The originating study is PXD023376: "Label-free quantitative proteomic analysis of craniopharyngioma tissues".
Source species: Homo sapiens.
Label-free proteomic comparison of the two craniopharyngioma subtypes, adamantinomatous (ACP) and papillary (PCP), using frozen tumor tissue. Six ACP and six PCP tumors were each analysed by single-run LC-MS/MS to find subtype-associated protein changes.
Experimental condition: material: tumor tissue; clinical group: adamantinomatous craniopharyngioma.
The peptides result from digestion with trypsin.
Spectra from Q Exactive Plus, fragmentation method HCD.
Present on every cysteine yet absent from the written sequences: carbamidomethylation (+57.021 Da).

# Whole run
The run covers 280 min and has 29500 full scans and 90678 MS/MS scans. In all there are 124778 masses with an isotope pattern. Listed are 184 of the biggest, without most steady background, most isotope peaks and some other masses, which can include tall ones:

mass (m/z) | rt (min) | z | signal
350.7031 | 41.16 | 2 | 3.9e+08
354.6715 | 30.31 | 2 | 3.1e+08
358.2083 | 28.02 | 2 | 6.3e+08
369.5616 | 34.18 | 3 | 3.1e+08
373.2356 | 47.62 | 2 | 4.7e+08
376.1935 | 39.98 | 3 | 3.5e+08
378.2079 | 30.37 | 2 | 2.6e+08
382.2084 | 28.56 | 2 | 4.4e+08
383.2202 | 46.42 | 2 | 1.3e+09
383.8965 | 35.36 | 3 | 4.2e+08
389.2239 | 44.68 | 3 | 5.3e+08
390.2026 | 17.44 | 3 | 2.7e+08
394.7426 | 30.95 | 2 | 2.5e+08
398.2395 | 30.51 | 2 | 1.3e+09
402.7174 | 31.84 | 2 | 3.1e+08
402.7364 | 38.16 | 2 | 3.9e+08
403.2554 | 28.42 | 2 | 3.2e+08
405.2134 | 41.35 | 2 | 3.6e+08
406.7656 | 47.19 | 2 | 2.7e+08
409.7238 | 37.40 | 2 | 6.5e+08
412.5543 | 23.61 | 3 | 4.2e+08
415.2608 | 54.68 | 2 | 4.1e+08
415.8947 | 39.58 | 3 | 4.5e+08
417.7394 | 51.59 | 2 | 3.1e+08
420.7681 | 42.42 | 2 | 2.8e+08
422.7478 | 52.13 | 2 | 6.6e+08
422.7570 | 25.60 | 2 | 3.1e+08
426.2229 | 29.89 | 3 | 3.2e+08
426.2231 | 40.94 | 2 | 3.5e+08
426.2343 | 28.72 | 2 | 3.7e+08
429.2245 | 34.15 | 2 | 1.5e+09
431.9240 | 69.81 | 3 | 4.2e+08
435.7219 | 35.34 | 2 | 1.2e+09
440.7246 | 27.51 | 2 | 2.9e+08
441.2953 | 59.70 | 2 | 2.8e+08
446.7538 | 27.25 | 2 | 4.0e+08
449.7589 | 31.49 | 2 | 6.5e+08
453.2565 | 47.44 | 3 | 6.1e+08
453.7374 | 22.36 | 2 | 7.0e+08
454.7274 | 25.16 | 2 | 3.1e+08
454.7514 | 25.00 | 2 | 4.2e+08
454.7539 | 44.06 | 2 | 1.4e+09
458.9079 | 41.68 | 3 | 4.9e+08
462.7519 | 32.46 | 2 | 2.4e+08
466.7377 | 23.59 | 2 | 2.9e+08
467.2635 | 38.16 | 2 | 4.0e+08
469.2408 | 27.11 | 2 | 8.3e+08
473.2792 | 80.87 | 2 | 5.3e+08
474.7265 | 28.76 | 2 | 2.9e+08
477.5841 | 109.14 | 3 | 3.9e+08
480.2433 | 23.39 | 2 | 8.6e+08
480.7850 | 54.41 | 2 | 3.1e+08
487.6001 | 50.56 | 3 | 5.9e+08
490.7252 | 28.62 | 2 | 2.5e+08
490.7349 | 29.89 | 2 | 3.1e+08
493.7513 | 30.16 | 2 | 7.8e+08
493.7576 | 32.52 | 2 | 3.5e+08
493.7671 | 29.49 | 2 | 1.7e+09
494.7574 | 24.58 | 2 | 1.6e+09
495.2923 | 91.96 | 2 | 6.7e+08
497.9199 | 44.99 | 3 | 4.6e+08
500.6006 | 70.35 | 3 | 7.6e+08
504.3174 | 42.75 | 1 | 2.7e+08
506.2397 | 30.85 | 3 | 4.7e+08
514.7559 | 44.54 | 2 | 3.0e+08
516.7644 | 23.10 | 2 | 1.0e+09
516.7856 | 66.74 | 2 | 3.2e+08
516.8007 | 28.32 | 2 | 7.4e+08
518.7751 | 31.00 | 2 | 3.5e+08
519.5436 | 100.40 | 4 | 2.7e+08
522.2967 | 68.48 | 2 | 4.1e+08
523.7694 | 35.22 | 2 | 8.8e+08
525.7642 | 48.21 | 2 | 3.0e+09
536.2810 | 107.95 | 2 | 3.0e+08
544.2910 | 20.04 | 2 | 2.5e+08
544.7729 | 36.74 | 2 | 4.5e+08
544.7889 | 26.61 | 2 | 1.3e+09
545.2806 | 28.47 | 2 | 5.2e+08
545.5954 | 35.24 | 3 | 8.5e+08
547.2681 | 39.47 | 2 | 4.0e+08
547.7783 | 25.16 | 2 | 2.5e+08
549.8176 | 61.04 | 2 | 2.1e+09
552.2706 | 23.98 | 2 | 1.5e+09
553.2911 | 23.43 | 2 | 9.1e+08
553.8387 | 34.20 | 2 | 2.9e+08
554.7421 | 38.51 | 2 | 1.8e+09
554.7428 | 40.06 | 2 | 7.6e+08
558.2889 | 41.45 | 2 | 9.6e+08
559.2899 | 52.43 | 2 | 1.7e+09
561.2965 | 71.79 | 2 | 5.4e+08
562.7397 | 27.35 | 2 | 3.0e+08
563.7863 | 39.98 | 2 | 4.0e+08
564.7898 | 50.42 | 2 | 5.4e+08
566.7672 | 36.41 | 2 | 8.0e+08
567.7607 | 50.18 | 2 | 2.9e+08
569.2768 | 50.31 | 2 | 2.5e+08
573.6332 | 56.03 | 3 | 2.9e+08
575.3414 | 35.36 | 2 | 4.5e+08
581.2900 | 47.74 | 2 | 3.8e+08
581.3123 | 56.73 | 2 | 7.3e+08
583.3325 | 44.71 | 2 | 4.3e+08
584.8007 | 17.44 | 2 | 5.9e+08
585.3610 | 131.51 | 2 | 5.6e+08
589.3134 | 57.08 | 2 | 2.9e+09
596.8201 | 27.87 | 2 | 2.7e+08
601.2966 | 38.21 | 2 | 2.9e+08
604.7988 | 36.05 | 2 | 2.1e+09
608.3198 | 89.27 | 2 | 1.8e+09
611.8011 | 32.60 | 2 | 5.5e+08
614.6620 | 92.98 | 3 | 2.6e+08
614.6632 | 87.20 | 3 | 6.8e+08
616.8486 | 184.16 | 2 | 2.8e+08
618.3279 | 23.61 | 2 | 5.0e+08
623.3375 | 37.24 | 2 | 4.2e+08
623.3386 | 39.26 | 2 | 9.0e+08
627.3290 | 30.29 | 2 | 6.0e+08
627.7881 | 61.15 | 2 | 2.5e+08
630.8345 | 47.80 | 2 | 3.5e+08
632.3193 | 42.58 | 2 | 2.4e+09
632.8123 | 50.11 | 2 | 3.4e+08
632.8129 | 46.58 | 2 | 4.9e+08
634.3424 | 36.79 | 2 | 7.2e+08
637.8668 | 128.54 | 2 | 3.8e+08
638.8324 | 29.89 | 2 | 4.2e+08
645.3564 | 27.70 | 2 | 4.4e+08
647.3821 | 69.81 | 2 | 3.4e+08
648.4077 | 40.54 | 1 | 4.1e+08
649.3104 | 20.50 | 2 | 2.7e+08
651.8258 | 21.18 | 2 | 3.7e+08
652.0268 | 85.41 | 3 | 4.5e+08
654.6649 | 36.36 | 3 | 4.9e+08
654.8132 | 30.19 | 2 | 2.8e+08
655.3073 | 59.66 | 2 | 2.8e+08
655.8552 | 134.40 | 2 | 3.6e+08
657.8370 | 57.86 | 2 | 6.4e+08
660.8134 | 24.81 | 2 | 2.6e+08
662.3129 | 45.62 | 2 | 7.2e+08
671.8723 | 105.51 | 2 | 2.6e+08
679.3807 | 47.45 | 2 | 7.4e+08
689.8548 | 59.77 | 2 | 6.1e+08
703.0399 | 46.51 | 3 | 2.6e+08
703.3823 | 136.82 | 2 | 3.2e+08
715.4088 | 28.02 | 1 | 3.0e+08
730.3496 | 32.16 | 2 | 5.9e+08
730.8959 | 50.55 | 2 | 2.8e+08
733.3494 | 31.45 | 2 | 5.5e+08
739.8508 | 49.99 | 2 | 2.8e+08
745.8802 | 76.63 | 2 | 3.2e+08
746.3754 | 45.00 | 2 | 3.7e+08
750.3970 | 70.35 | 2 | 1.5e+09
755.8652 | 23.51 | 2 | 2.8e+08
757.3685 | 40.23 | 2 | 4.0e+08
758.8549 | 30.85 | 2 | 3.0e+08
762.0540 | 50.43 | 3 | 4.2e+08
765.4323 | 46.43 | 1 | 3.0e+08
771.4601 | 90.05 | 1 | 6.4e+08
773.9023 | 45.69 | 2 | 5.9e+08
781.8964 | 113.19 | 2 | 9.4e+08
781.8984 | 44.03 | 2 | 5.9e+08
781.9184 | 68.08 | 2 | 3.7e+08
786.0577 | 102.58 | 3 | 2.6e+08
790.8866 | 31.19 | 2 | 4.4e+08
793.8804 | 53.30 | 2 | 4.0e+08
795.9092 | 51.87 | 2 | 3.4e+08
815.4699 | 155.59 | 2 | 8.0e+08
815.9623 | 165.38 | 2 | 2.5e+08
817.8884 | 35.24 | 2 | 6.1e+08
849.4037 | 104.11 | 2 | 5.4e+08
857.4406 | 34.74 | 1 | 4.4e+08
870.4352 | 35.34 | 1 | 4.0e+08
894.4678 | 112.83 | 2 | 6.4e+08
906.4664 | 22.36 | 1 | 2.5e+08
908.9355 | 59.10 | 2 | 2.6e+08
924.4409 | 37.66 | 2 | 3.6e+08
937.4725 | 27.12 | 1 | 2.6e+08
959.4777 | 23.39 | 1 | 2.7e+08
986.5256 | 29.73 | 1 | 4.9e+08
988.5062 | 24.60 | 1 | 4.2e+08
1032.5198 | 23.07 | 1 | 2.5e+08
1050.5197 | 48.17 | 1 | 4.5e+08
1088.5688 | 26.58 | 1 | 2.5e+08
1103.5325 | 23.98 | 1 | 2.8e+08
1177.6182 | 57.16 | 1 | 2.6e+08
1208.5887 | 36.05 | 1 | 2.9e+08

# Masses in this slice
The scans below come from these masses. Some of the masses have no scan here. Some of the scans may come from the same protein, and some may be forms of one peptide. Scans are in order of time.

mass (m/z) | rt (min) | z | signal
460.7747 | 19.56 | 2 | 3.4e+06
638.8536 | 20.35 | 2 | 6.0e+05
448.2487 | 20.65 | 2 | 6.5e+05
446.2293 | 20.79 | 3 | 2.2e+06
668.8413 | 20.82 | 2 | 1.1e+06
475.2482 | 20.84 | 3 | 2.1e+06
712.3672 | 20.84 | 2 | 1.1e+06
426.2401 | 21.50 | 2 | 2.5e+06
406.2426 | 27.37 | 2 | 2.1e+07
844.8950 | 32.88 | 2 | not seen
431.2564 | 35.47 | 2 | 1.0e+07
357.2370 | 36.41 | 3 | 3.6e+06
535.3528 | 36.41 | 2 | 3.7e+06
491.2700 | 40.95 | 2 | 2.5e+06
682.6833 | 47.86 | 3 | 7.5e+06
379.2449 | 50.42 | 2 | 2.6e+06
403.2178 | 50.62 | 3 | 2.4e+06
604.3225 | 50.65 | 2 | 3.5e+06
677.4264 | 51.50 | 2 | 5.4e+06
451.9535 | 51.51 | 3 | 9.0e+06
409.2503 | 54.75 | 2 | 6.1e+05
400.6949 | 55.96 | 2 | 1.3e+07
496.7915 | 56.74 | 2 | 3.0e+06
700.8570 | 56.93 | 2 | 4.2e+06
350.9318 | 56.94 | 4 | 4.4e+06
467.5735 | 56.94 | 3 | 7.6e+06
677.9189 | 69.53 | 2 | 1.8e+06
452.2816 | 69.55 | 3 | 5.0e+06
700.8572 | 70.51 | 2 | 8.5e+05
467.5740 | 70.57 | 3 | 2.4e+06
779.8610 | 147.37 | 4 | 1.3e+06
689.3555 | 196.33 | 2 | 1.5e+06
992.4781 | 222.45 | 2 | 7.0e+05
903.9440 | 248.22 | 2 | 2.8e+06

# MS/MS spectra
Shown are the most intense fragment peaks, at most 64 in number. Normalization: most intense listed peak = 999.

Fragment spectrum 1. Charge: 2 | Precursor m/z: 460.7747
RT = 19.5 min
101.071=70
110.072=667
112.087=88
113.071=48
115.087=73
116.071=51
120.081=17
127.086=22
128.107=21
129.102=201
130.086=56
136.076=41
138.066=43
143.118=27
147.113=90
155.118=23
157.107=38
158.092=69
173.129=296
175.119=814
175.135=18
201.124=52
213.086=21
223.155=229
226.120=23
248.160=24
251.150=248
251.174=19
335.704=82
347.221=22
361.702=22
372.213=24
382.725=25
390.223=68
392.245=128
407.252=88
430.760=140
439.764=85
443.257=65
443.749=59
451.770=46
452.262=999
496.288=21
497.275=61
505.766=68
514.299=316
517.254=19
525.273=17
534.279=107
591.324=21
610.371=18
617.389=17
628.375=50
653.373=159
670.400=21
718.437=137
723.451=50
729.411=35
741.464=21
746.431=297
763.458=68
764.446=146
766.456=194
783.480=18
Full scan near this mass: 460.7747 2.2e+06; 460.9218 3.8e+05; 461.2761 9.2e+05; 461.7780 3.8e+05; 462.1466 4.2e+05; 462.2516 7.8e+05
Top candidate: HLRPLER
ID confidence: 99%
Source protein: E3 ubiquitin-protein ligase TRIM47 (TRIM47, Q96LD4)
Peak assignments: 110.072: imm H | 112.087: imm R-NH3 | 157.107: y1-H2O | 158.092: y1-NH3 | 175.119: y1 | 223.155: a2 | 251.150: b2 | 335.704: y5^2 | 390.223: b3-NH3 | 392.245: y6^2 | 407.252: b3 | 451.770: precursor-H2O^2 | 452.262: precursor-NH3^2 | 496.288: y4-H2O | 497.275: y4-NH3 | 514.299: y4 | 617.389: b5 | 653.373: y5-NH3 | 670.400: y5 | 718.437: a6 | 729.411: b6-NH3 | 746.431: b6 | 766.456: y6-NH3 | 783.480: y6

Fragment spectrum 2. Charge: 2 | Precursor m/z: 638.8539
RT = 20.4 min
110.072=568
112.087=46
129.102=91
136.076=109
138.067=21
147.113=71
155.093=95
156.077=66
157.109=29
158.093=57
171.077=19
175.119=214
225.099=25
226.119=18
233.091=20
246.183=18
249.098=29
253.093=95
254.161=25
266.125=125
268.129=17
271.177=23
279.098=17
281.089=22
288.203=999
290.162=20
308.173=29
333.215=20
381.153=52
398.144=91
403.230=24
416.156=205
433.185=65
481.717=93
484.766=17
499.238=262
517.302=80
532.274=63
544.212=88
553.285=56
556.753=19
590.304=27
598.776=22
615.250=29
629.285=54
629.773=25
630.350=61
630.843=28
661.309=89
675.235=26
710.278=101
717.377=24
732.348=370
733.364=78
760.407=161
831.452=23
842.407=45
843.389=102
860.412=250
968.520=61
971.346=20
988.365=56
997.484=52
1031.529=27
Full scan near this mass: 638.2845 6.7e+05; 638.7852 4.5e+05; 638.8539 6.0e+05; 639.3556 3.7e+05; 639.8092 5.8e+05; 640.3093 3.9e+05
Top candidate: RPSPPPQPSSVK
ID confidence: 90%
Source protein: Isoform 2 of Protein KIBRA (WWC1, Q8IX03-2)
Peak assignments: 112.087: imm R-NH3 | 129.102: y1-H2O | 147.113: y1 | 246.183: y2 | 254.161: b2 | 333.215: y3 | 517.302: y5 | 630.350: precursor-NH3^2 | 760.407: b7 | 1031.529: b10
Looks chimeric with: YDHQAEEDLR (2+, m/z 638.28): 175.119: y1 | 279.098: b2 | 288.203: y2 | 403.230: y3 | 416.156: b3 | 532.274: y4 | 544.212: b4 | 615.250: b5 | 860.412: y7 | 988.365: b8

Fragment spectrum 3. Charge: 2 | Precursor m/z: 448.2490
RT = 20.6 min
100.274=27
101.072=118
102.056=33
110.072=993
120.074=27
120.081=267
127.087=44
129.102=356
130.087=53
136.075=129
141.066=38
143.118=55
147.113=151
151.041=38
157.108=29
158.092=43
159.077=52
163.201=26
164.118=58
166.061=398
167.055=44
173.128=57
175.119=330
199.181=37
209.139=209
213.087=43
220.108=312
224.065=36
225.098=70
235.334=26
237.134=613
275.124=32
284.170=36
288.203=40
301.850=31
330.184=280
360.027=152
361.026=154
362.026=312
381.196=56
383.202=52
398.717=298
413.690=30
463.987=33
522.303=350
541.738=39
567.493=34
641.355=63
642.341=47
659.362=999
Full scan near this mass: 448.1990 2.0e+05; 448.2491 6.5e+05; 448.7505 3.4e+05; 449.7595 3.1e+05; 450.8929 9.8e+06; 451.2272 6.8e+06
Top candidate: VHHSFLR
ID confidence: 98%
Source protein: Guanine nucleotide exchange factor VAV2 (VAV2, P52735)
Peak assignments: 110.072: imm H | 120.081: imm F | 157.108: y1-H2O | 158.092: y1-NH3 | 175.119: y1 | 209.139: a2 | 225.098: HS internal | 237.134: b2 | 275.124: HH internal | 288.203: y2 | 330.184: y5^2 | 398.717: y6^2 | 522.303: y4 | 641.355: y5-H2O | 642.341: y5-NH3 | 659.362: y5

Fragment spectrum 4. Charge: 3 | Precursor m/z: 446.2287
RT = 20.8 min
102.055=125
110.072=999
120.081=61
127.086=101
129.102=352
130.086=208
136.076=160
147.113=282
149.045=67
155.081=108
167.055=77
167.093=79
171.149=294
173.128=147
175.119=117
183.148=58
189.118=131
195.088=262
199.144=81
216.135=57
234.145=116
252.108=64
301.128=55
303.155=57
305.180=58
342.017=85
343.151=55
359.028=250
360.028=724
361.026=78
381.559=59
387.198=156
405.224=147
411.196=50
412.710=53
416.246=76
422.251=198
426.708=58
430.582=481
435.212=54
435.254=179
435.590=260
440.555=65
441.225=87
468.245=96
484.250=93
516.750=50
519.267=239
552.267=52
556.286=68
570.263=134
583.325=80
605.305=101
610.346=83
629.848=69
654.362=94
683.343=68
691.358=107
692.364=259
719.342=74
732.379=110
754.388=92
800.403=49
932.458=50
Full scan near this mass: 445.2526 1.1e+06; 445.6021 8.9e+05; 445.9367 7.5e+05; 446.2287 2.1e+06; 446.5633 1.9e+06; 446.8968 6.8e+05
Top candidate: HGPINVNHYASK
ID confidence: 99%
Source protein: Ninjurin-1 (NINJ1, Q92982)
Peak assignments: 110.072: imm H | 129.102: y1-H2O | 130.086: y1-NH3 | 136.076: imm Y | 147.113: y1 | 167.093: a2 | 195.088: b2 | 216.135: y2-H2O | 234.145: y2 | 303.155: y5^2 | 305.180: y3 | 405.224: b4 | 426.708: b8-NH3^2 | 440.555: precursor-NH3^3 | 468.245: y4 | 516.750: b9^2 | 519.267: b5 | 552.267: b10^2 | 605.305: y5 | 719.342: y6 | 732.379: b7 | 800.403: y7-H2O | 932.458: y8

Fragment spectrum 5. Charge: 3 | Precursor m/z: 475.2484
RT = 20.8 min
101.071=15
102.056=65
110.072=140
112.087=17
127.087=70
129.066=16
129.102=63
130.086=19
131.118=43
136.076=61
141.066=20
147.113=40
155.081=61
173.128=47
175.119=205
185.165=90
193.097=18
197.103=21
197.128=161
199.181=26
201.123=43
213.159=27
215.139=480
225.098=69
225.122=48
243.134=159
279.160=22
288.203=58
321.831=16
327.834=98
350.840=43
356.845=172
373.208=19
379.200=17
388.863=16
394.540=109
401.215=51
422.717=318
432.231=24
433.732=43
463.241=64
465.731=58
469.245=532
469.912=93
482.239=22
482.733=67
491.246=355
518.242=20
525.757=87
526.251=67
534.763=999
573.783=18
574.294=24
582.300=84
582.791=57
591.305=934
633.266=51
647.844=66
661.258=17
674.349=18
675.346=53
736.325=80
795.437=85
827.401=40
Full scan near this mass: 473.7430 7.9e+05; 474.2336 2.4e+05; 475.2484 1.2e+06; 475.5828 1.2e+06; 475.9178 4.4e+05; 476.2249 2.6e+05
Top candidate: ELLSHSAERPER
ID confidence: 99%
Source protein: Guanine nucleotide exchange factor VAV2 (VAV2, P52735)
Peak assignments: 102.056: a1 | 110.072: imm H | 112.087: imm R-NH3 | 173.128: LS-CO internal | 175.119: y1 | 197.103: SH-CO internal | 201.123: LS internal | 215.139: a2 | 225.098: SH internal | 225.122: b2-H2O | 243.134: b2 | 279.160: y4^2 | 356.845: y9^3 | 379.200: y6^2 | 394.540: y10^3 | 401.215: y3 | 422.717: y7^2 | 432.231: y11^3 | 469.245: precursor-H2O^3 | 482.239: y8-H2O^2 | 482.733: y8-NH3^2 | 491.246: y8^2 | 525.757: y9-H2O^2 | 526.251: y9-NH3^2 | 534.763: y9^2 | 582.300: y10-H2O^2 | 582.791: y10-NH3^2 | 591.305: y10^2 | 647.844: y11^2 | 827.401: y7-NH3

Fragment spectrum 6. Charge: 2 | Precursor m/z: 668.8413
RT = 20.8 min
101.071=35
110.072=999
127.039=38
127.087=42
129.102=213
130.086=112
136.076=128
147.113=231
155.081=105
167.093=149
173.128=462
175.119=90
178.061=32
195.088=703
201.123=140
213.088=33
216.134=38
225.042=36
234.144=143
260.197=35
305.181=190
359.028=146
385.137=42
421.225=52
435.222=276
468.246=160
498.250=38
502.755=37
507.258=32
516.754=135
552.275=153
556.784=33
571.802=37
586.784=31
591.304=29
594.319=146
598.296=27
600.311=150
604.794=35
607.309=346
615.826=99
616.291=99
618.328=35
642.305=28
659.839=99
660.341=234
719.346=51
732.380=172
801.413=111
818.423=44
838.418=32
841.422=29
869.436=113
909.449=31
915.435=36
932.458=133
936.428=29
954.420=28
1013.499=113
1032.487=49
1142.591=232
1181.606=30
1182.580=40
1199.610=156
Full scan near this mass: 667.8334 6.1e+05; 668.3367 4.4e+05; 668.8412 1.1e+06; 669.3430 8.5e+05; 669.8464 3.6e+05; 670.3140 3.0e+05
The same neutral mass as scan 4, at another charge and at about the same time. Shared peaks include that scan's b9^2, b10^2, y1, y2, y3, y4, y6 and y8.
Top candidate: HGPINVNHYASK
ID confidence: 99%
Source protein: Ninjurin-1 (NINJ1, Q92982)
Peak assignments: 110.072: imm H | 127.087: GP-CO internal | 129.102: y1-H2O | 130.086: y1-NH3 | 136.076: imm Y | 147.113: y1 | 155.081: GP internal | 167.093: a2 | 195.088: b2 | 216.134: y2-H2O | 234.144: y2 | 305.181: y3 | 435.222: b8^2 | 468.246: y4 | 516.754: b9^2 | 552.275: b10^2 | 571.802: y10^2 | 586.784: b11-H2O^2 | 591.304: y11-H2O^2 | 600.311: y11^2 | 618.328: b6 | 659.839: precursor-H2O^2 | 719.346: y6 | 732.380: b7 | 818.423: y7 | 869.436: b8 | 915.435: y8-NH3 | 932.458: y8 | 1032.487: b9 | 1142.591: y10 | 1181.606: y11-H2O | 1182.580: y11-NH3 | 1199.610: y11

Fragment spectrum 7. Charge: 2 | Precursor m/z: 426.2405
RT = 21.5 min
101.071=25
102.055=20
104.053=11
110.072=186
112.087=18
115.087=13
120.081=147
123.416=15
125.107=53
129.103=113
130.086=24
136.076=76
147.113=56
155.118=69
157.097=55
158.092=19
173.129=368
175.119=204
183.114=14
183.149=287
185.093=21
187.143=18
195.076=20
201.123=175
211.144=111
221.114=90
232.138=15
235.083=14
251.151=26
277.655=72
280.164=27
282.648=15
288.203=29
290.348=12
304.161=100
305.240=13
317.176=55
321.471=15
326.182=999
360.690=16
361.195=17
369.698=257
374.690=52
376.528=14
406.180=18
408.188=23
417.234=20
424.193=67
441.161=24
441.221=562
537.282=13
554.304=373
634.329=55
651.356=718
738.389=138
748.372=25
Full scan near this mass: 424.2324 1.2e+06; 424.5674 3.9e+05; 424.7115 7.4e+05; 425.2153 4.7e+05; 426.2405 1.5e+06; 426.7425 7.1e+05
Top candidate: LSPLHER
ID confidence: 99%
Source protein: Proteasome subunit beta type-9 (PSMB9, P28065)
Peak assignments: 102.055: imm E | 110.072: imm H | 112.087: imm R-NH3 | 157.097: SP-CO internal | 158.092: y1-NH3 | 173.129: a2 | 175.119: y1 | 183.114: b2-H2O | 183.149: PL-CO internal | 185.093: SP internal | 201.123: b2 | 211.144: PL internal | 251.151: LH internal | 277.655: y4^2 | 280.164: b3-H2O | 304.161: y2 | 317.176: y5-H2O^2 | 326.182: y5^2 | 360.690: y6-H2O^2 | 369.698: y6^2 | 417.234: precursor-H2O^2 | 424.193: y3-NH3 | 441.221: y3 | 537.282: y4-NH3 | 554.304: y4 | 634.329: y5-NH3 | 651.356: y5 | 738.389: y6

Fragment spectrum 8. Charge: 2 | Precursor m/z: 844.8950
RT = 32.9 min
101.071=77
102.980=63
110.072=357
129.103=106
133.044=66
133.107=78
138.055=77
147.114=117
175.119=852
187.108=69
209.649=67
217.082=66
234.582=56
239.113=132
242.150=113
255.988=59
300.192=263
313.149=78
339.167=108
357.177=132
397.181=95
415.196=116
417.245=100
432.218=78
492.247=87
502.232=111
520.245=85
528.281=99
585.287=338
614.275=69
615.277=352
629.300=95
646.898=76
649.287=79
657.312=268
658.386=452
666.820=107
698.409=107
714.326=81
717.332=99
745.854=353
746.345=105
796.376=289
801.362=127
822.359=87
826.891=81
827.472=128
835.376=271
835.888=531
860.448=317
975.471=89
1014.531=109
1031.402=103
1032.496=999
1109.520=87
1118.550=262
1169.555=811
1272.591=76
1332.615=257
Top candidate: PTGTYHGDSDLQLER
ID confidence: 99%
Source protein: Tubulin beta-4B chain (TUBB4B, P68371) (or a close relative)
Peak assignments: 101.071: imm Q | 110.072: imm H | 175.119: y1 | 242.150: LQ internal | 339.167: b4-H2O | 357.177: b4 | 417.245: y3 | 492.247: a5 | 502.232: b5-H2O | 520.245: b5 | 528.281: y4-NH3 | 585.287: y10^2 | 629.300: a6 | 657.312: b6 | 658.386: y5 | 666.820: y11^2 | 714.326: b7 | 717.332: y12^2 | 745.854: y13^2 | 796.376: y14^2 | 835.888: precursor-H2O^2 | 860.448: y7 | 975.471: y8 | 1031.402: b10 | 1032.496: y9 | 1169.555: y10 | 1332.615: y11

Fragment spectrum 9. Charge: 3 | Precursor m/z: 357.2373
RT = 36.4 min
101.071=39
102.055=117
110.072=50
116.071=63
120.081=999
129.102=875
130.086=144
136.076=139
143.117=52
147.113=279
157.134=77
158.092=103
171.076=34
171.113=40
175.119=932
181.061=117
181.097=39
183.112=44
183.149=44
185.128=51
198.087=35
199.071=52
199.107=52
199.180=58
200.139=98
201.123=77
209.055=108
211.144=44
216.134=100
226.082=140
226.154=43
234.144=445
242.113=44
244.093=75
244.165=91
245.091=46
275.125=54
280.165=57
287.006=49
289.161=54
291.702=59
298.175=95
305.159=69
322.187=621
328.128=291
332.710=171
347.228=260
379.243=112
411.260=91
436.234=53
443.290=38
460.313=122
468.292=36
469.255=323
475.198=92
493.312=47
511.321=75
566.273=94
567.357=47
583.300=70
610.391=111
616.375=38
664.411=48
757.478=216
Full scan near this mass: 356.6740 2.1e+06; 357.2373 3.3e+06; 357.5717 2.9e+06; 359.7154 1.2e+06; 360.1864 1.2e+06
Top candidate: LAKPTVIISK
ID confidence: 99%
Source protein: Myelin P2 protein (PMP2, P02689)
Peak assignments: 129.102: y1-H2O | 130.086: y1-NH3 | 147.113: y1 | 157.134: a2 | 185.128: b2 | 216.134: y2-H2O | 234.144: y2 | 280.165: PTV-H2O internal | 298.175: PTV internal | 347.228: y3 | 379.243: y7^2 | 411.260: PTVI internal | 443.290: y8^2 | 460.313: y4 | 493.312: b5-H2O | 511.321: b5 | 610.391: b6 | 757.478: y7

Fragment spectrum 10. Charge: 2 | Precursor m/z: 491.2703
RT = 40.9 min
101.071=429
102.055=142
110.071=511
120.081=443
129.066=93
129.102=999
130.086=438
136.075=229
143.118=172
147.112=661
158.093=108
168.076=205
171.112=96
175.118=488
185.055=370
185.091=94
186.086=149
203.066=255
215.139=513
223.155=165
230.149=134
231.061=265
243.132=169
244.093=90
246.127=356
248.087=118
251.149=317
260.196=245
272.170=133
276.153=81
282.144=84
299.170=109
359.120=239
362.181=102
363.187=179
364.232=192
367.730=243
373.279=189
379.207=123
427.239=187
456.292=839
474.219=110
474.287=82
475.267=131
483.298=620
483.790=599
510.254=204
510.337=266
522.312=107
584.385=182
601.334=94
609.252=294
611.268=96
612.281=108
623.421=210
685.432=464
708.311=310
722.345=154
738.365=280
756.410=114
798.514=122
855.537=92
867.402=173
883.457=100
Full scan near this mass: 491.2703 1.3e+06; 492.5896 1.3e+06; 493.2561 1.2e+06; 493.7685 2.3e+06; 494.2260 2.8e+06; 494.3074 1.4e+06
Top candidate: DDQIHILK
ID confidence: 99%
Source protein: Polyunsaturated fatty acid 5-lipoxygenase (ALOX5, P09917)
Peak assignments: 101.071: imm Q | 110.071: imm H | 129.102: y1-H2O | 130.086: y1-NH3 | 147.112: y1 | 203.066: a2 | 231.061: b2 | 260.196: y2 | 359.120: b3 | 364.232: IHI internal | 367.730: y6-NH3^2 | 373.279: y3 | 379.207: QIH internal | 510.337: y4 | 623.421: y5 | 722.345: b6

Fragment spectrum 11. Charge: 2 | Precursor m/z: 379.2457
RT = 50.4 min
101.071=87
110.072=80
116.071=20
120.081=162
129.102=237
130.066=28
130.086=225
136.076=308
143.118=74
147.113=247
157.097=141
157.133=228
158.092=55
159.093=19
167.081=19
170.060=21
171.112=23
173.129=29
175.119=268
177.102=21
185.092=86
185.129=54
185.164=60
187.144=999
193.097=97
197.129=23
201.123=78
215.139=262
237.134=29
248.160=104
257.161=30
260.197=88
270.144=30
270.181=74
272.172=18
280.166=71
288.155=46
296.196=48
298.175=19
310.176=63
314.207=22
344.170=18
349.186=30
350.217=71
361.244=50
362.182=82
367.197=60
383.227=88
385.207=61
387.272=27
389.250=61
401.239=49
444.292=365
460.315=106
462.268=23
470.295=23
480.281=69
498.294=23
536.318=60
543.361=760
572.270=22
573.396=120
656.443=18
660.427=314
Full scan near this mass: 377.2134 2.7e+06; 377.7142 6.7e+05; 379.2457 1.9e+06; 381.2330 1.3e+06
Top candidate: PSLSLIK
ID confidence: 99%
Source protein: Dolichyl-diphosphooligosaccharide--protein glycosyltransferase 48 kDa subunit (DDOST, P39656)
Peak assignments: 129.102: y1-H2O | 130.086: y1-NH3 | 147.113: y1 | 157.097: a2 | 167.081: b2-H2O | 185.092: b2 | 260.197: y2 | 270.144: SLS-H2O internal | 270.181: a3 | 280.166: b3-H2O | 288.155: SLS internal | 296.196: LSL-H2O internal | 298.175: b3 | 314.207: LSL internal | 367.197: b4-H2O | 385.207: b4 | 401.239: SLSL internal | 460.315: y4 | 470.295: a5 | 480.281: b5-H2O | 498.294: b5 | 573.396: y5 | 660.427: y6

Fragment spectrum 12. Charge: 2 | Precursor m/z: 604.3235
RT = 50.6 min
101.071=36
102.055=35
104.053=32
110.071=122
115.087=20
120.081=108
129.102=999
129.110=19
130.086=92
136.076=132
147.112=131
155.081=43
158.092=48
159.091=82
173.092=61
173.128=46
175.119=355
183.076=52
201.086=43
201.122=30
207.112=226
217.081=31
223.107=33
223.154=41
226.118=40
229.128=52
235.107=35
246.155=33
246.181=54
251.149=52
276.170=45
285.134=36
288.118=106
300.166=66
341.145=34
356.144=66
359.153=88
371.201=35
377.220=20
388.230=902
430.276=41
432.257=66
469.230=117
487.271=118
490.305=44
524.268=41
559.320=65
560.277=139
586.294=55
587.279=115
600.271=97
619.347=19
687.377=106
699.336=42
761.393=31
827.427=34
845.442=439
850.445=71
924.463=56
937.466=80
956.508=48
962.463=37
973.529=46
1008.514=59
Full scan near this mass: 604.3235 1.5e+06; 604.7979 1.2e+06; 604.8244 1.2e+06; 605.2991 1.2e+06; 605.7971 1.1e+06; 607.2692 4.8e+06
Top candidate: SFKPEELMVK
ID confidence: 99%
Source protein: Heat shock protein beta-8 (HSPB8, Q9UJY1)
Peak assignments: 102.055: imm E | 104.053: imm M | 120.081: imm F | 129.102: y1-H2O | 130.086: y1-NH3 | 147.112: y1 | 207.112: a2 | 235.107: b2 | 246.181: y2 | 356.144: PEE internal | 377.220: y3 | 469.230: PEEL internal | 487.271: y8^2 | 490.305: y4 | 600.271: PEELM internal | 619.347: y5 | 699.336: PEELMV internal | 827.427: y7-H2O | 845.442: y7 | 956.508: y8-NH3 | 962.463: b8 | 973.529: y8

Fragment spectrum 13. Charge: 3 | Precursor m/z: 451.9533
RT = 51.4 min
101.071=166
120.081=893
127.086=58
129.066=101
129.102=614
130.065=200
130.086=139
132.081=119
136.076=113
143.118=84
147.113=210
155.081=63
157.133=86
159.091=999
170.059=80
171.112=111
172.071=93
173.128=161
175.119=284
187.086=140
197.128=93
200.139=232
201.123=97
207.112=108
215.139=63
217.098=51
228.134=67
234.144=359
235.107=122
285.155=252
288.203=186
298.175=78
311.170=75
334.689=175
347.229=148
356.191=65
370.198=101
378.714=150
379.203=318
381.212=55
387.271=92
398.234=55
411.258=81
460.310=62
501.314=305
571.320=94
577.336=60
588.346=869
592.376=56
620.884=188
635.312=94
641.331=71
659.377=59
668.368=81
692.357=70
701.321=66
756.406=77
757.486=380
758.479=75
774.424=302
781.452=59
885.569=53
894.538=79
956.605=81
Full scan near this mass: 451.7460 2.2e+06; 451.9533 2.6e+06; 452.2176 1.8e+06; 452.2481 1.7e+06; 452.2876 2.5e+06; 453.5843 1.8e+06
Relative to scan 9, the neutral mass is about 284.15 Da heavier. Recurring here: that scan's y1, y2, y3, y4 and y7. Moved by the same mass: that scan's b6 to 894.538 (b9 here).
Top candidate: LGNLAKPTVIISK
ID confidence: 99%
Source protein: Myelin P2 protein (PMP2, P02689)
Peak assignments: 129.102: y1-H2O | 130.086: y1-NH3 | 143.118: a2 | 147.113: y1 | 171.112: b2 | 234.144: y2 | 285.155: b3 | 298.175: PTV internal | 347.229: y3 | 356.191: GNLA internal | 381.212: b4-NH3 | 398.234: b4 | 411.258: PTVI internal | 460.310: y4 | 592.376: y11^2 | 620.884: y12^2 | 757.486: y7 | 885.569: y8 | 894.538: b9 | 956.605: y9

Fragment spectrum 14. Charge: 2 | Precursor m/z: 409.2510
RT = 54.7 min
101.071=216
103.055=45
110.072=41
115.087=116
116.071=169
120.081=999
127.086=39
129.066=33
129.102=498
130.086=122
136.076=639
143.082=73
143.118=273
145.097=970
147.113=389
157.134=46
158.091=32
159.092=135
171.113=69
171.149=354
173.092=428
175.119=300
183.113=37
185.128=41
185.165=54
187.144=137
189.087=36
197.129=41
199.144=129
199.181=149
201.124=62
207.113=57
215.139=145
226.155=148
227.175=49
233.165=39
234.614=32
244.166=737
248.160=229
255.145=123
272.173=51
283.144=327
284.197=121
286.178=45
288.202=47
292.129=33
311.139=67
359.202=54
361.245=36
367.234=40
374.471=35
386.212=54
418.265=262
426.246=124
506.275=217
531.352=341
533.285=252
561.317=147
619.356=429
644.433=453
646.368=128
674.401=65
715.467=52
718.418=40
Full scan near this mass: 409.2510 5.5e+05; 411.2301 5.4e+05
Top candidate: VVLFSPR
ID confidence: 50%
Close rivals: VVIFSPR - 50%
The I/L forms fit the peaks equally well.
Source protein: tRNA wybutosine-synthesizing protein 5 (TYW5, A2RUC4) (or a close relative)
Peak assignments under the best match: 120.081: imm F | 158.091: y1-NH3 | 171.149: a2 | 175.119: y1 | 199.144: b2 | 255.145: y2-NH3 | 272.173: y2 | 359.202: y3 | 506.275: y4 | 619.356: y5 | 718.418: y6

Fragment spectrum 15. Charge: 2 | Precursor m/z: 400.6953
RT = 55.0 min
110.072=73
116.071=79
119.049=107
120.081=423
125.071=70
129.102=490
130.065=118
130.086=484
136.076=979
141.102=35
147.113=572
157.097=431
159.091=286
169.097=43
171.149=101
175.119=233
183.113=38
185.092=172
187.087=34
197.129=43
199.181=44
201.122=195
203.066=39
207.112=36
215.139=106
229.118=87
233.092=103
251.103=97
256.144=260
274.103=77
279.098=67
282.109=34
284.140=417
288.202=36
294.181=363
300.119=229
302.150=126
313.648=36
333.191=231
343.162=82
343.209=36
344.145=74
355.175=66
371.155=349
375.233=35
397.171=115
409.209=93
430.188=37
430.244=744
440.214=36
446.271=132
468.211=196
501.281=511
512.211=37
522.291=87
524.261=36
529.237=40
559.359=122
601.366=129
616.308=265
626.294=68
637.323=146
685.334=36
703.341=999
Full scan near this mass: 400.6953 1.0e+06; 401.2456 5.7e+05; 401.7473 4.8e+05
Top candidate: SPDASPAR
ID confidence: 80%
Close rivals: PSDASPAR - 10%
The peaks leave doubt about the order of one residue pair.
Source protein: Ninjurin-1 (NINJ1, Q92982), if the peptide is right
Peak assignments under the best match: 157.097: a2 | 175.119: y1 | 185.092: b2 | 207.112: y4-NH3^2 | 274.103: DAS internal | 282.109: b3-H2O | 300.119: b3 | 343.162: a4 | 343.209: y3 | 371.155: b4 | 430.244: y4 | 468.211: PDASP internal | 501.281: y5 | 616.308: y6

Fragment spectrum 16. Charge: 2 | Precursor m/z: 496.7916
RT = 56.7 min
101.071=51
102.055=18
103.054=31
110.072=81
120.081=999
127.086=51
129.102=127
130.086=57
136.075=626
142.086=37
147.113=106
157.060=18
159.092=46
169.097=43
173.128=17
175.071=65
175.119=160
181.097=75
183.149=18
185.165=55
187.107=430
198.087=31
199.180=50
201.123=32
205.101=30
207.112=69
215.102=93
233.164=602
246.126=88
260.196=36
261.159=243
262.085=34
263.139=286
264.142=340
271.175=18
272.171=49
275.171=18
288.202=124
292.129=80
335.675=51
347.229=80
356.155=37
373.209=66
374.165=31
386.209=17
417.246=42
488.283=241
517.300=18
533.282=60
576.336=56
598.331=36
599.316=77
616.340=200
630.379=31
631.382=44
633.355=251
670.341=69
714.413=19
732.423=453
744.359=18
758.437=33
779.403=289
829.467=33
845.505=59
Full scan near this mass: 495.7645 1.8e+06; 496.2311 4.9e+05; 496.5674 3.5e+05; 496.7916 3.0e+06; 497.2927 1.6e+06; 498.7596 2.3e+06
Top candidate: FLVGTQSLK
ID confidence: 99%
Source protein: EARP and GARP complex-interacting protein 1 (EIPR1, Q53HC9)
Peak assignments: 101.071: imm Q | 120.081: imm F | 129.102: y1-H2O | 130.086: y1-NH3 | 147.113: y1 | 173.128: SL-CO internal | 201.123: SL internal | 233.164: a2 | 260.196: y2 | 261.159: b2 | 347.229: y3 | 374.165: GTQS internal | 417.246: b4 | 488.283: precursor-NH3^2 | 576.336: y5 | 633.355: y6 | 714.413: y7-H2O | 732.423: y7 | 845.505: y8

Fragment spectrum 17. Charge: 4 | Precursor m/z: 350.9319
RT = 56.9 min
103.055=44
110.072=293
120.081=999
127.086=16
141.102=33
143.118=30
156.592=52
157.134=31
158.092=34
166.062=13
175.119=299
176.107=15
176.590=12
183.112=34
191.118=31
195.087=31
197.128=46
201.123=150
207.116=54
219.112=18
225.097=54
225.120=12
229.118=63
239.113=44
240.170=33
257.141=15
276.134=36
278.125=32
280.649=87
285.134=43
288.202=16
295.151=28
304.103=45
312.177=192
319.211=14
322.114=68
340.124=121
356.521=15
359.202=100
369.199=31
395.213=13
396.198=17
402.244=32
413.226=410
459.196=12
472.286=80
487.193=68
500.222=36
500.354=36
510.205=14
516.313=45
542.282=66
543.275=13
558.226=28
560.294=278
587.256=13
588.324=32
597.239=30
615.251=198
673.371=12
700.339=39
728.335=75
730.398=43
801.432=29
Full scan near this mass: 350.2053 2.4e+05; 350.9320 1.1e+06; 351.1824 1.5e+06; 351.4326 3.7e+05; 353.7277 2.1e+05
Top candidate: LDSHFAGLFTHR
ID confidence: 99%
Source protein: E3 ubiquitin-protein ligase TRIM47 (TRIM47, Q96LD4)
Peak assignments: 110.072: imm H | 120.081: imm F | 156.592: y2^2 | 158.092: y1-NH3 | 175.119: y1 | 191.118: FA-CO internal | 201.123: a2 | 207.116: y3^2 | 219.112: FA internal | 225.097: SH internal | 229.118: b2 | 239.113: TH internal | 257.141: HF-CO internal | 276.134: FAG internal | 280.649: y4^2 | 285.134: HF internal | 295.151: y2-NH3 | 312.177: y2 | 322.114: DSH-H2O internal | 340.124: DSH internal | 395.213: y3-H2O | 396.198: y3-NH3 | 413.226: y3 | 487.193: DSHF internal | 542.282: y4-H2O | 560.294: y4 | 673.371: y5 | 700.339: a7 | 728.335: b7 | 730.398: y6 | 801.432: y7

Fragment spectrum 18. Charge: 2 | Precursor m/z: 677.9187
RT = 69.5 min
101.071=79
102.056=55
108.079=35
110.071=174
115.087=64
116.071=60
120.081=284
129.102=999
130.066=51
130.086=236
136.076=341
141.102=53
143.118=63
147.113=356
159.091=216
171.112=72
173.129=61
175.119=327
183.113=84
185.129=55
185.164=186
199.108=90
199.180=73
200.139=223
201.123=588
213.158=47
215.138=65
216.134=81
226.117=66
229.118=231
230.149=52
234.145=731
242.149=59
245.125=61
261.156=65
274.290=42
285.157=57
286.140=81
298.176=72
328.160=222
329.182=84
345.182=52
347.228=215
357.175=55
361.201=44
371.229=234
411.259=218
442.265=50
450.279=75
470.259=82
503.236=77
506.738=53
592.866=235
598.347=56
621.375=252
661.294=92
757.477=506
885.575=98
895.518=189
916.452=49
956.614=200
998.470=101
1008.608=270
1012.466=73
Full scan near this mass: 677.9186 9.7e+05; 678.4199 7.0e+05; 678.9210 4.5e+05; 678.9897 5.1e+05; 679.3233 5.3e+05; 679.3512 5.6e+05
Against scan 13, this peptide measures about 0.98 Da heavier. Recurring here: that scan's b2, y1, y2, y3, y7, y8 and y9. Moved by the same mass, divided by the ion's charge: scan 13's b3 to 286.140, b9 to 895.518, y11^2 to 592.866, y12^2 to 621.375.
Top candidate: LGN[+0.9840]LAKPTVIISK
ID confidence: 98%
Source protein: Myelin P2 protein (PMP2, P02689)
Peak assignments: 129.102: y1-H2O | 130.086: y1-NH3 | 143.118: a2 | 147.113: y1 | 171.112: b2 | 216.134: y2-H2O | 234.145: y2 | 286.140: b3 | 298.176: PTV internal | 347.228: y3 | 357.175: GN[+0.9840]LA internal | 411.259: PTVI internal | 442.265: a5 | 470.259: b5 | 592.866: y11^2 | 598.347: b6 | 621.375: y12^2 | 757.477: y7 | 885.575: y8 | 895.518: b9 | 956.614: y9 | 1008.608: b10

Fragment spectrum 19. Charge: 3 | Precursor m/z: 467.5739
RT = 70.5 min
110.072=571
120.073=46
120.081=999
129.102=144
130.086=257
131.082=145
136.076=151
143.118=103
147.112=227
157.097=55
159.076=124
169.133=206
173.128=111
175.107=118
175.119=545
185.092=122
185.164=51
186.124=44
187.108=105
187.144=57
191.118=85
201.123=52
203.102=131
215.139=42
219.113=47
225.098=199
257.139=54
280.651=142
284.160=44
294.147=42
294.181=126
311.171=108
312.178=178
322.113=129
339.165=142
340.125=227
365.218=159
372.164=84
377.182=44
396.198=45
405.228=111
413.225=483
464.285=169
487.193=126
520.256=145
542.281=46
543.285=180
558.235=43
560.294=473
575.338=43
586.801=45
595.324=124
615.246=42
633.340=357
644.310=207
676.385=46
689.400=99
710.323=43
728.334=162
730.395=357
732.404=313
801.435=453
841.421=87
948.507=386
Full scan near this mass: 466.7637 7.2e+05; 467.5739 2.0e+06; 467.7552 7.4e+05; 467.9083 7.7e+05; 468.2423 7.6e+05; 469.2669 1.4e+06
The same neutral mass as scan 17, in a different charge state, but 14 min later. Recurring here: scan 17's b7, y1, y2, y3, y4, y4^2, y6 and y7.
Top candidate: LDSHFAGLFTHR
ID confidence: 99%
Source protein: E3 ubiquitin-protein ligase TRIM47 (TRIM47, Q96LD4)
Peak assignments: 110.072: imm H | 120.081: imm F | 175.119: y1 | 191.118: FA-CO internal | 201.123: a2 | 219.113: FA internal | 225.098: SH internal | 280.651: y4^2 | 312.178: y2 | 322.113: DSH-H2O internal | 340.125: DSH internal | 372.164: SHF internal | 396.198: y3-NH3 | 413.225: y3 | 487.193: DSHF internal | 542.281: y4-H2O | 543.285: y9^2 | 560.294: y4 | 586.801: y10^2 | 644.310: y11^2 | 710.323: b7-H2O | 728.334: b7 | 730.395: y6 | 801.435: y7 | 841.421: b8 | 948.507: y8

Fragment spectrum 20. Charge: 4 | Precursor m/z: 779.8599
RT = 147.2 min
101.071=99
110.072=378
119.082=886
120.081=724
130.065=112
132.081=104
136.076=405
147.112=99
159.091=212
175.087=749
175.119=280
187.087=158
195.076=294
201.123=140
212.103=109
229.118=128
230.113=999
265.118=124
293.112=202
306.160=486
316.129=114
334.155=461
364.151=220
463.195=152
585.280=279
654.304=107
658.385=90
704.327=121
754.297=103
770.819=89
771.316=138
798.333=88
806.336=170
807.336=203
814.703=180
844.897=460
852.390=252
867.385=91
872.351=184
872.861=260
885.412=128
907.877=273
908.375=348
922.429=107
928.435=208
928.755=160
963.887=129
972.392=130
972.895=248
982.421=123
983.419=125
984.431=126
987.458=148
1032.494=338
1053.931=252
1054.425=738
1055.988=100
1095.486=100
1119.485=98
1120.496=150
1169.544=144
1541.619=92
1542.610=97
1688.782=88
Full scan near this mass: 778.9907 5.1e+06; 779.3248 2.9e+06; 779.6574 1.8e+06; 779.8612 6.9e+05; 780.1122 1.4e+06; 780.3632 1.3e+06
Relative to scan 8, the neutral mass is about 1427.64 Da heavier. Shared peaks include scan 8's y1, y5, y9, y10 and y10^2.
Top candidate: FWEVISDEHGIDPTGTYHGDSDLQLER
ID confidence: 90%
Source protein: Tubulin beta-4B chain (TUBB4B, P68371) (or a close relative)
Peak assignments: 101.071: imm Q | 110.072: imm H | 120.081: imm F | 136.076: imm Y | 159.091: imm W | 175.119: y1 | 306.160: a2 | 334.155: b2 | 463.195: b3 | 585.280: y10^2 | 658.385: y5 | 704.327: y19^3 | 814.703: y22^3 | 844.897: y15^2 | 852.390: y23^3 | 885.412: y24^3 | 928.435: y25^3 | 987.458: y18^2 | 1032.494: y9 | 1055.988: y19^2 | 1120.496: y20^2 | 1169.544: y10 | 1688.782: y15

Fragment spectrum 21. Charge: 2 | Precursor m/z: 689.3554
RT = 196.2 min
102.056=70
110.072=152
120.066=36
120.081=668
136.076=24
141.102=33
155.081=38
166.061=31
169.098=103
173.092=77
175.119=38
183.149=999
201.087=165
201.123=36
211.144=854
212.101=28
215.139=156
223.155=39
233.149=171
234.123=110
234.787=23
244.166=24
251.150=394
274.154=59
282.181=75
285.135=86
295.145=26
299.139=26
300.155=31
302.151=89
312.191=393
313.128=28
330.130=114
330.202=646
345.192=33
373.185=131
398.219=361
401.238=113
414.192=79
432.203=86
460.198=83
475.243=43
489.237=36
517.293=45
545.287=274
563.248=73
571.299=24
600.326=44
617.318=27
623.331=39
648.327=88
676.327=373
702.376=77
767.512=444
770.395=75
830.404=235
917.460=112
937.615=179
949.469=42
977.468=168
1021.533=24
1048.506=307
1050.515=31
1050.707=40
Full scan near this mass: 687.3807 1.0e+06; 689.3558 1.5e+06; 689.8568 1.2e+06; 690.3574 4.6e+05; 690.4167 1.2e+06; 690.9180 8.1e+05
Top candidate: LHFFMPGFAPLT
ID confidence: 99%
Source protein: Tubulin beta-4B chain (TUBB4B, P68371) (or a close relative)
Peak assignments: 102.056: y1-H2O | 110.072: imm H | 120.066: y1 | 120.081: imm F | 141.102: AP-CO internal | 155.081: PG internal | 169.098: AP internal | 183.149: PL-CO internal | 211.144: PL internal | 215.139: y2-H2O | 223.155: a2 | 233.149: y2 | 251.150: b2 | 282.181: APL internal | 285.135: HF internal | 295.145: FF internal | 302.151: PGF internal | 312.191: y3-H2O | 330.202: y3 | 373.185: PGFA internal | 398.219: b3 | 401.238: y4 | 432.203: HFF internal | 489.237: b8^2 | 517.293: a4 | 545.287: b4 | 648.327: a5 | 676.327: b5 | 702.376: y7 | 830.404: b7 | 949.469: a8 | 977.468: b8 | 1048.506: b9

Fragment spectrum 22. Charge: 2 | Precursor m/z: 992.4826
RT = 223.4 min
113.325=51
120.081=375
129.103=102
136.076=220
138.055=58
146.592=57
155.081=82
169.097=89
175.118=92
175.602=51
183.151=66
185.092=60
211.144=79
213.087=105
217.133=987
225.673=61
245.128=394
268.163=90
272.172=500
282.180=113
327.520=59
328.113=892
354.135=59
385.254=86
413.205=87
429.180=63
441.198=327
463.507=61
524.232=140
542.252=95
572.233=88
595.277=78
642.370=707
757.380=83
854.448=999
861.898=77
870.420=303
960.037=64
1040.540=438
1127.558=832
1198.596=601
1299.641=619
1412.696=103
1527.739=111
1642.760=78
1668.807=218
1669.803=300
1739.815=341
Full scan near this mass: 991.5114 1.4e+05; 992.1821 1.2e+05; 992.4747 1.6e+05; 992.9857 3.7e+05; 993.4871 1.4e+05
Top candidate: PFPDDLTASWPDWALPR
ID confidence: 99%
Source protein: Heat shock protein beta-8 (HSPB8, Q9UJY1)
Peak assignments: 120.081: imm F | 175.118: y1 | 185.092: PD-CO internal | 211.144: LP internal | 213.087: PD internal | 217.133: a2 | 245.128: b2 | 272.172: y2 | 282.180: ALP internal | 328.113: PDD internal | 385.254: y3 | 441.198: PDDL internal | 572.233: b5 | 642.370: y5 | 854.448: y7 | 861.898: y15-NH3^2 | 870.420: y15^2 | 1127.558: y9 | 1198.596: y10 | 1299.641: y11

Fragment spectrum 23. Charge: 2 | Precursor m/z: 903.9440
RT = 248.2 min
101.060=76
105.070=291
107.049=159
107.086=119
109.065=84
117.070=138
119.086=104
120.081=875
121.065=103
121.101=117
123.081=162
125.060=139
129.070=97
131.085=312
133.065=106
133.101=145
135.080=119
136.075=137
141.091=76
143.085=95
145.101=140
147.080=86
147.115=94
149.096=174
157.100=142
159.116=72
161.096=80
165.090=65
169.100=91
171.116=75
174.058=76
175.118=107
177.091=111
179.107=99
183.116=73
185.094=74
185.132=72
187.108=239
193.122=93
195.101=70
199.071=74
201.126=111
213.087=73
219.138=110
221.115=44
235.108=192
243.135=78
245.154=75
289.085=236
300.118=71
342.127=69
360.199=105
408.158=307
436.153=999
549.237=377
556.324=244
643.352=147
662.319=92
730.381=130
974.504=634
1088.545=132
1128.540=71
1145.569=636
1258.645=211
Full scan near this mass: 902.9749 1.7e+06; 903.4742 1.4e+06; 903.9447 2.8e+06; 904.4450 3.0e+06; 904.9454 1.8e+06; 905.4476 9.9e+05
Top candidate: [+42.0106]-MDFLLGNPFSSPVGQR
ID confidence: 99%
Source protein: Target of Myb1 membrane trafficking protein (TOM1, O60784)
Peak assignments: 120.081: imm F | 174.058: b1 | 175.118: y1 | 235.108: FS internal | 289.085: b2 | 360.199: y3 | 408.158: a3 | 436.153: b3 | 549.237: b4 | 556.324: y5 | 643.352: y6 | 662.319: b5 | 730.381: y7 | 974.504: y9 | 1088.545: y10 | 1128.540: y11-NH3 | 1145.569: y11 | 1258.645: y12

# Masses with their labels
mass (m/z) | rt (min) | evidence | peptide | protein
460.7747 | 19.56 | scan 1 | HLRPLER | TRIM47
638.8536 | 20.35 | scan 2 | RPSPPPQPSSVK | WWC1
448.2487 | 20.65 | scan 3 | VHHSFLR | VAV2
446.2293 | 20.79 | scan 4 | HGPINVNHYASK | NINJ1
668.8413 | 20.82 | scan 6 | HGPINVNHYASK | NINJ1
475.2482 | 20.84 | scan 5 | ELLSHSAERPER | VAV2
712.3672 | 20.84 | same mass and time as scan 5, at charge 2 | ELLSHSAERPER | VAV2
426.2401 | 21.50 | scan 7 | LSPLHER | PSMB9
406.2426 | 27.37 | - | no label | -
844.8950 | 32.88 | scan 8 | PTGTYHGDSDLQLER | TUBB4B (or a close relative)
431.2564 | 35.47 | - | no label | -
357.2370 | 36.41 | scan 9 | LAKPTVIISK | PMP2
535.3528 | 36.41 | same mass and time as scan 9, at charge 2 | LAKPTVIISK | PMP2
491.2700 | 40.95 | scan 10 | DDQIHILK | ALOX5
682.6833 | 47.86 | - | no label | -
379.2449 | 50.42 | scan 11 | PSLSLIK | DDOST
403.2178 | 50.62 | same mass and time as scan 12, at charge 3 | SFKPEELMVK | HSPB8
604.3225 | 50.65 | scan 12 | SFKPEELMVK | HSPB8
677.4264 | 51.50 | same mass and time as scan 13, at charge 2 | LGNLAKPTVIISK | PMP2
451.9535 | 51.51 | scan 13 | LGNLAKPTVIISK | PMP2
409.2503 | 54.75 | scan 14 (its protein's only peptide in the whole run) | VVLFSPR (I or L uncertain) | TYW5 (or a close relative) (rests on one peptide)
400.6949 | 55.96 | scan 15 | SPDASPAR (uncertain) | NINJ1, if the peptide is right
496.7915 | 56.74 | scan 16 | FLVGTQSLK | EIPR1
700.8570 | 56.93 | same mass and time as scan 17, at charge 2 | LDSHFAGLFTHR | TRIM47
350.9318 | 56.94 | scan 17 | LDSHFAGLFTHR | TRIM47
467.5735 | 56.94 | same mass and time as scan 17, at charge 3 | LDSHFAGLFTHR | TRIM47
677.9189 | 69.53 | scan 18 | LGN[+0.9840]LAKPTVIISK | PMP2
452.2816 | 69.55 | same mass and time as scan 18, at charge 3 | LGN[+0.9840]LAKPTVIISK | PMP2
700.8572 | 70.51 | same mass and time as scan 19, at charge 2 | LDSHFAGLFTHR | TRIM47
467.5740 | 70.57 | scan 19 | LDSHFAGLFTHR | TRIM47
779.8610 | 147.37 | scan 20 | FWEVISDEHGIDPTGTYHGDSDLQLER | TUBB4B (or a close relative)
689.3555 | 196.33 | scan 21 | LHFFMPGFAPLT | TUBB4B (or a close relative)
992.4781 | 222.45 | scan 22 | PFPDDLTASWPDWALPR | HSPB8
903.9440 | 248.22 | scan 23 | [+42.0106]-MDFLLGNPFSSPVGQR | TOM1

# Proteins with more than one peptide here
- Scans 1, 17 and 19: 2 peptides of E3 ubiquitin-protein ligase TRIM47 (TRIM47, Q96LD4). These scans cover residues 185-191 and 597-608 of its 638 residues.
- Scans 3 and 5: 2 peptides of Guanine nucleotide exchange factor VAV2 (VAV2, P52735). These scans cover residues 250-256 and 345-356 of its 878 residues.
- Scans 8, 20 and 21: 3 peptides of Tubulin beta-4B chain (TUBB4B, P68371). These scans cover residues 20-46 and 263-274 of its 445 residues. Each could also come from a close relative.
- Scans 9, 13 and 18: 2 peptides of Myelin P2 protein (PMP2, P02689). These scans cover residues 33-45 of its 132 residues.
- Scans 12 and 22: 2 peptides of Heat shock protein beta-8 (HSPB8, Q9UJY1). These scans cover residues 39-55 and 104-113 of its 196 residues.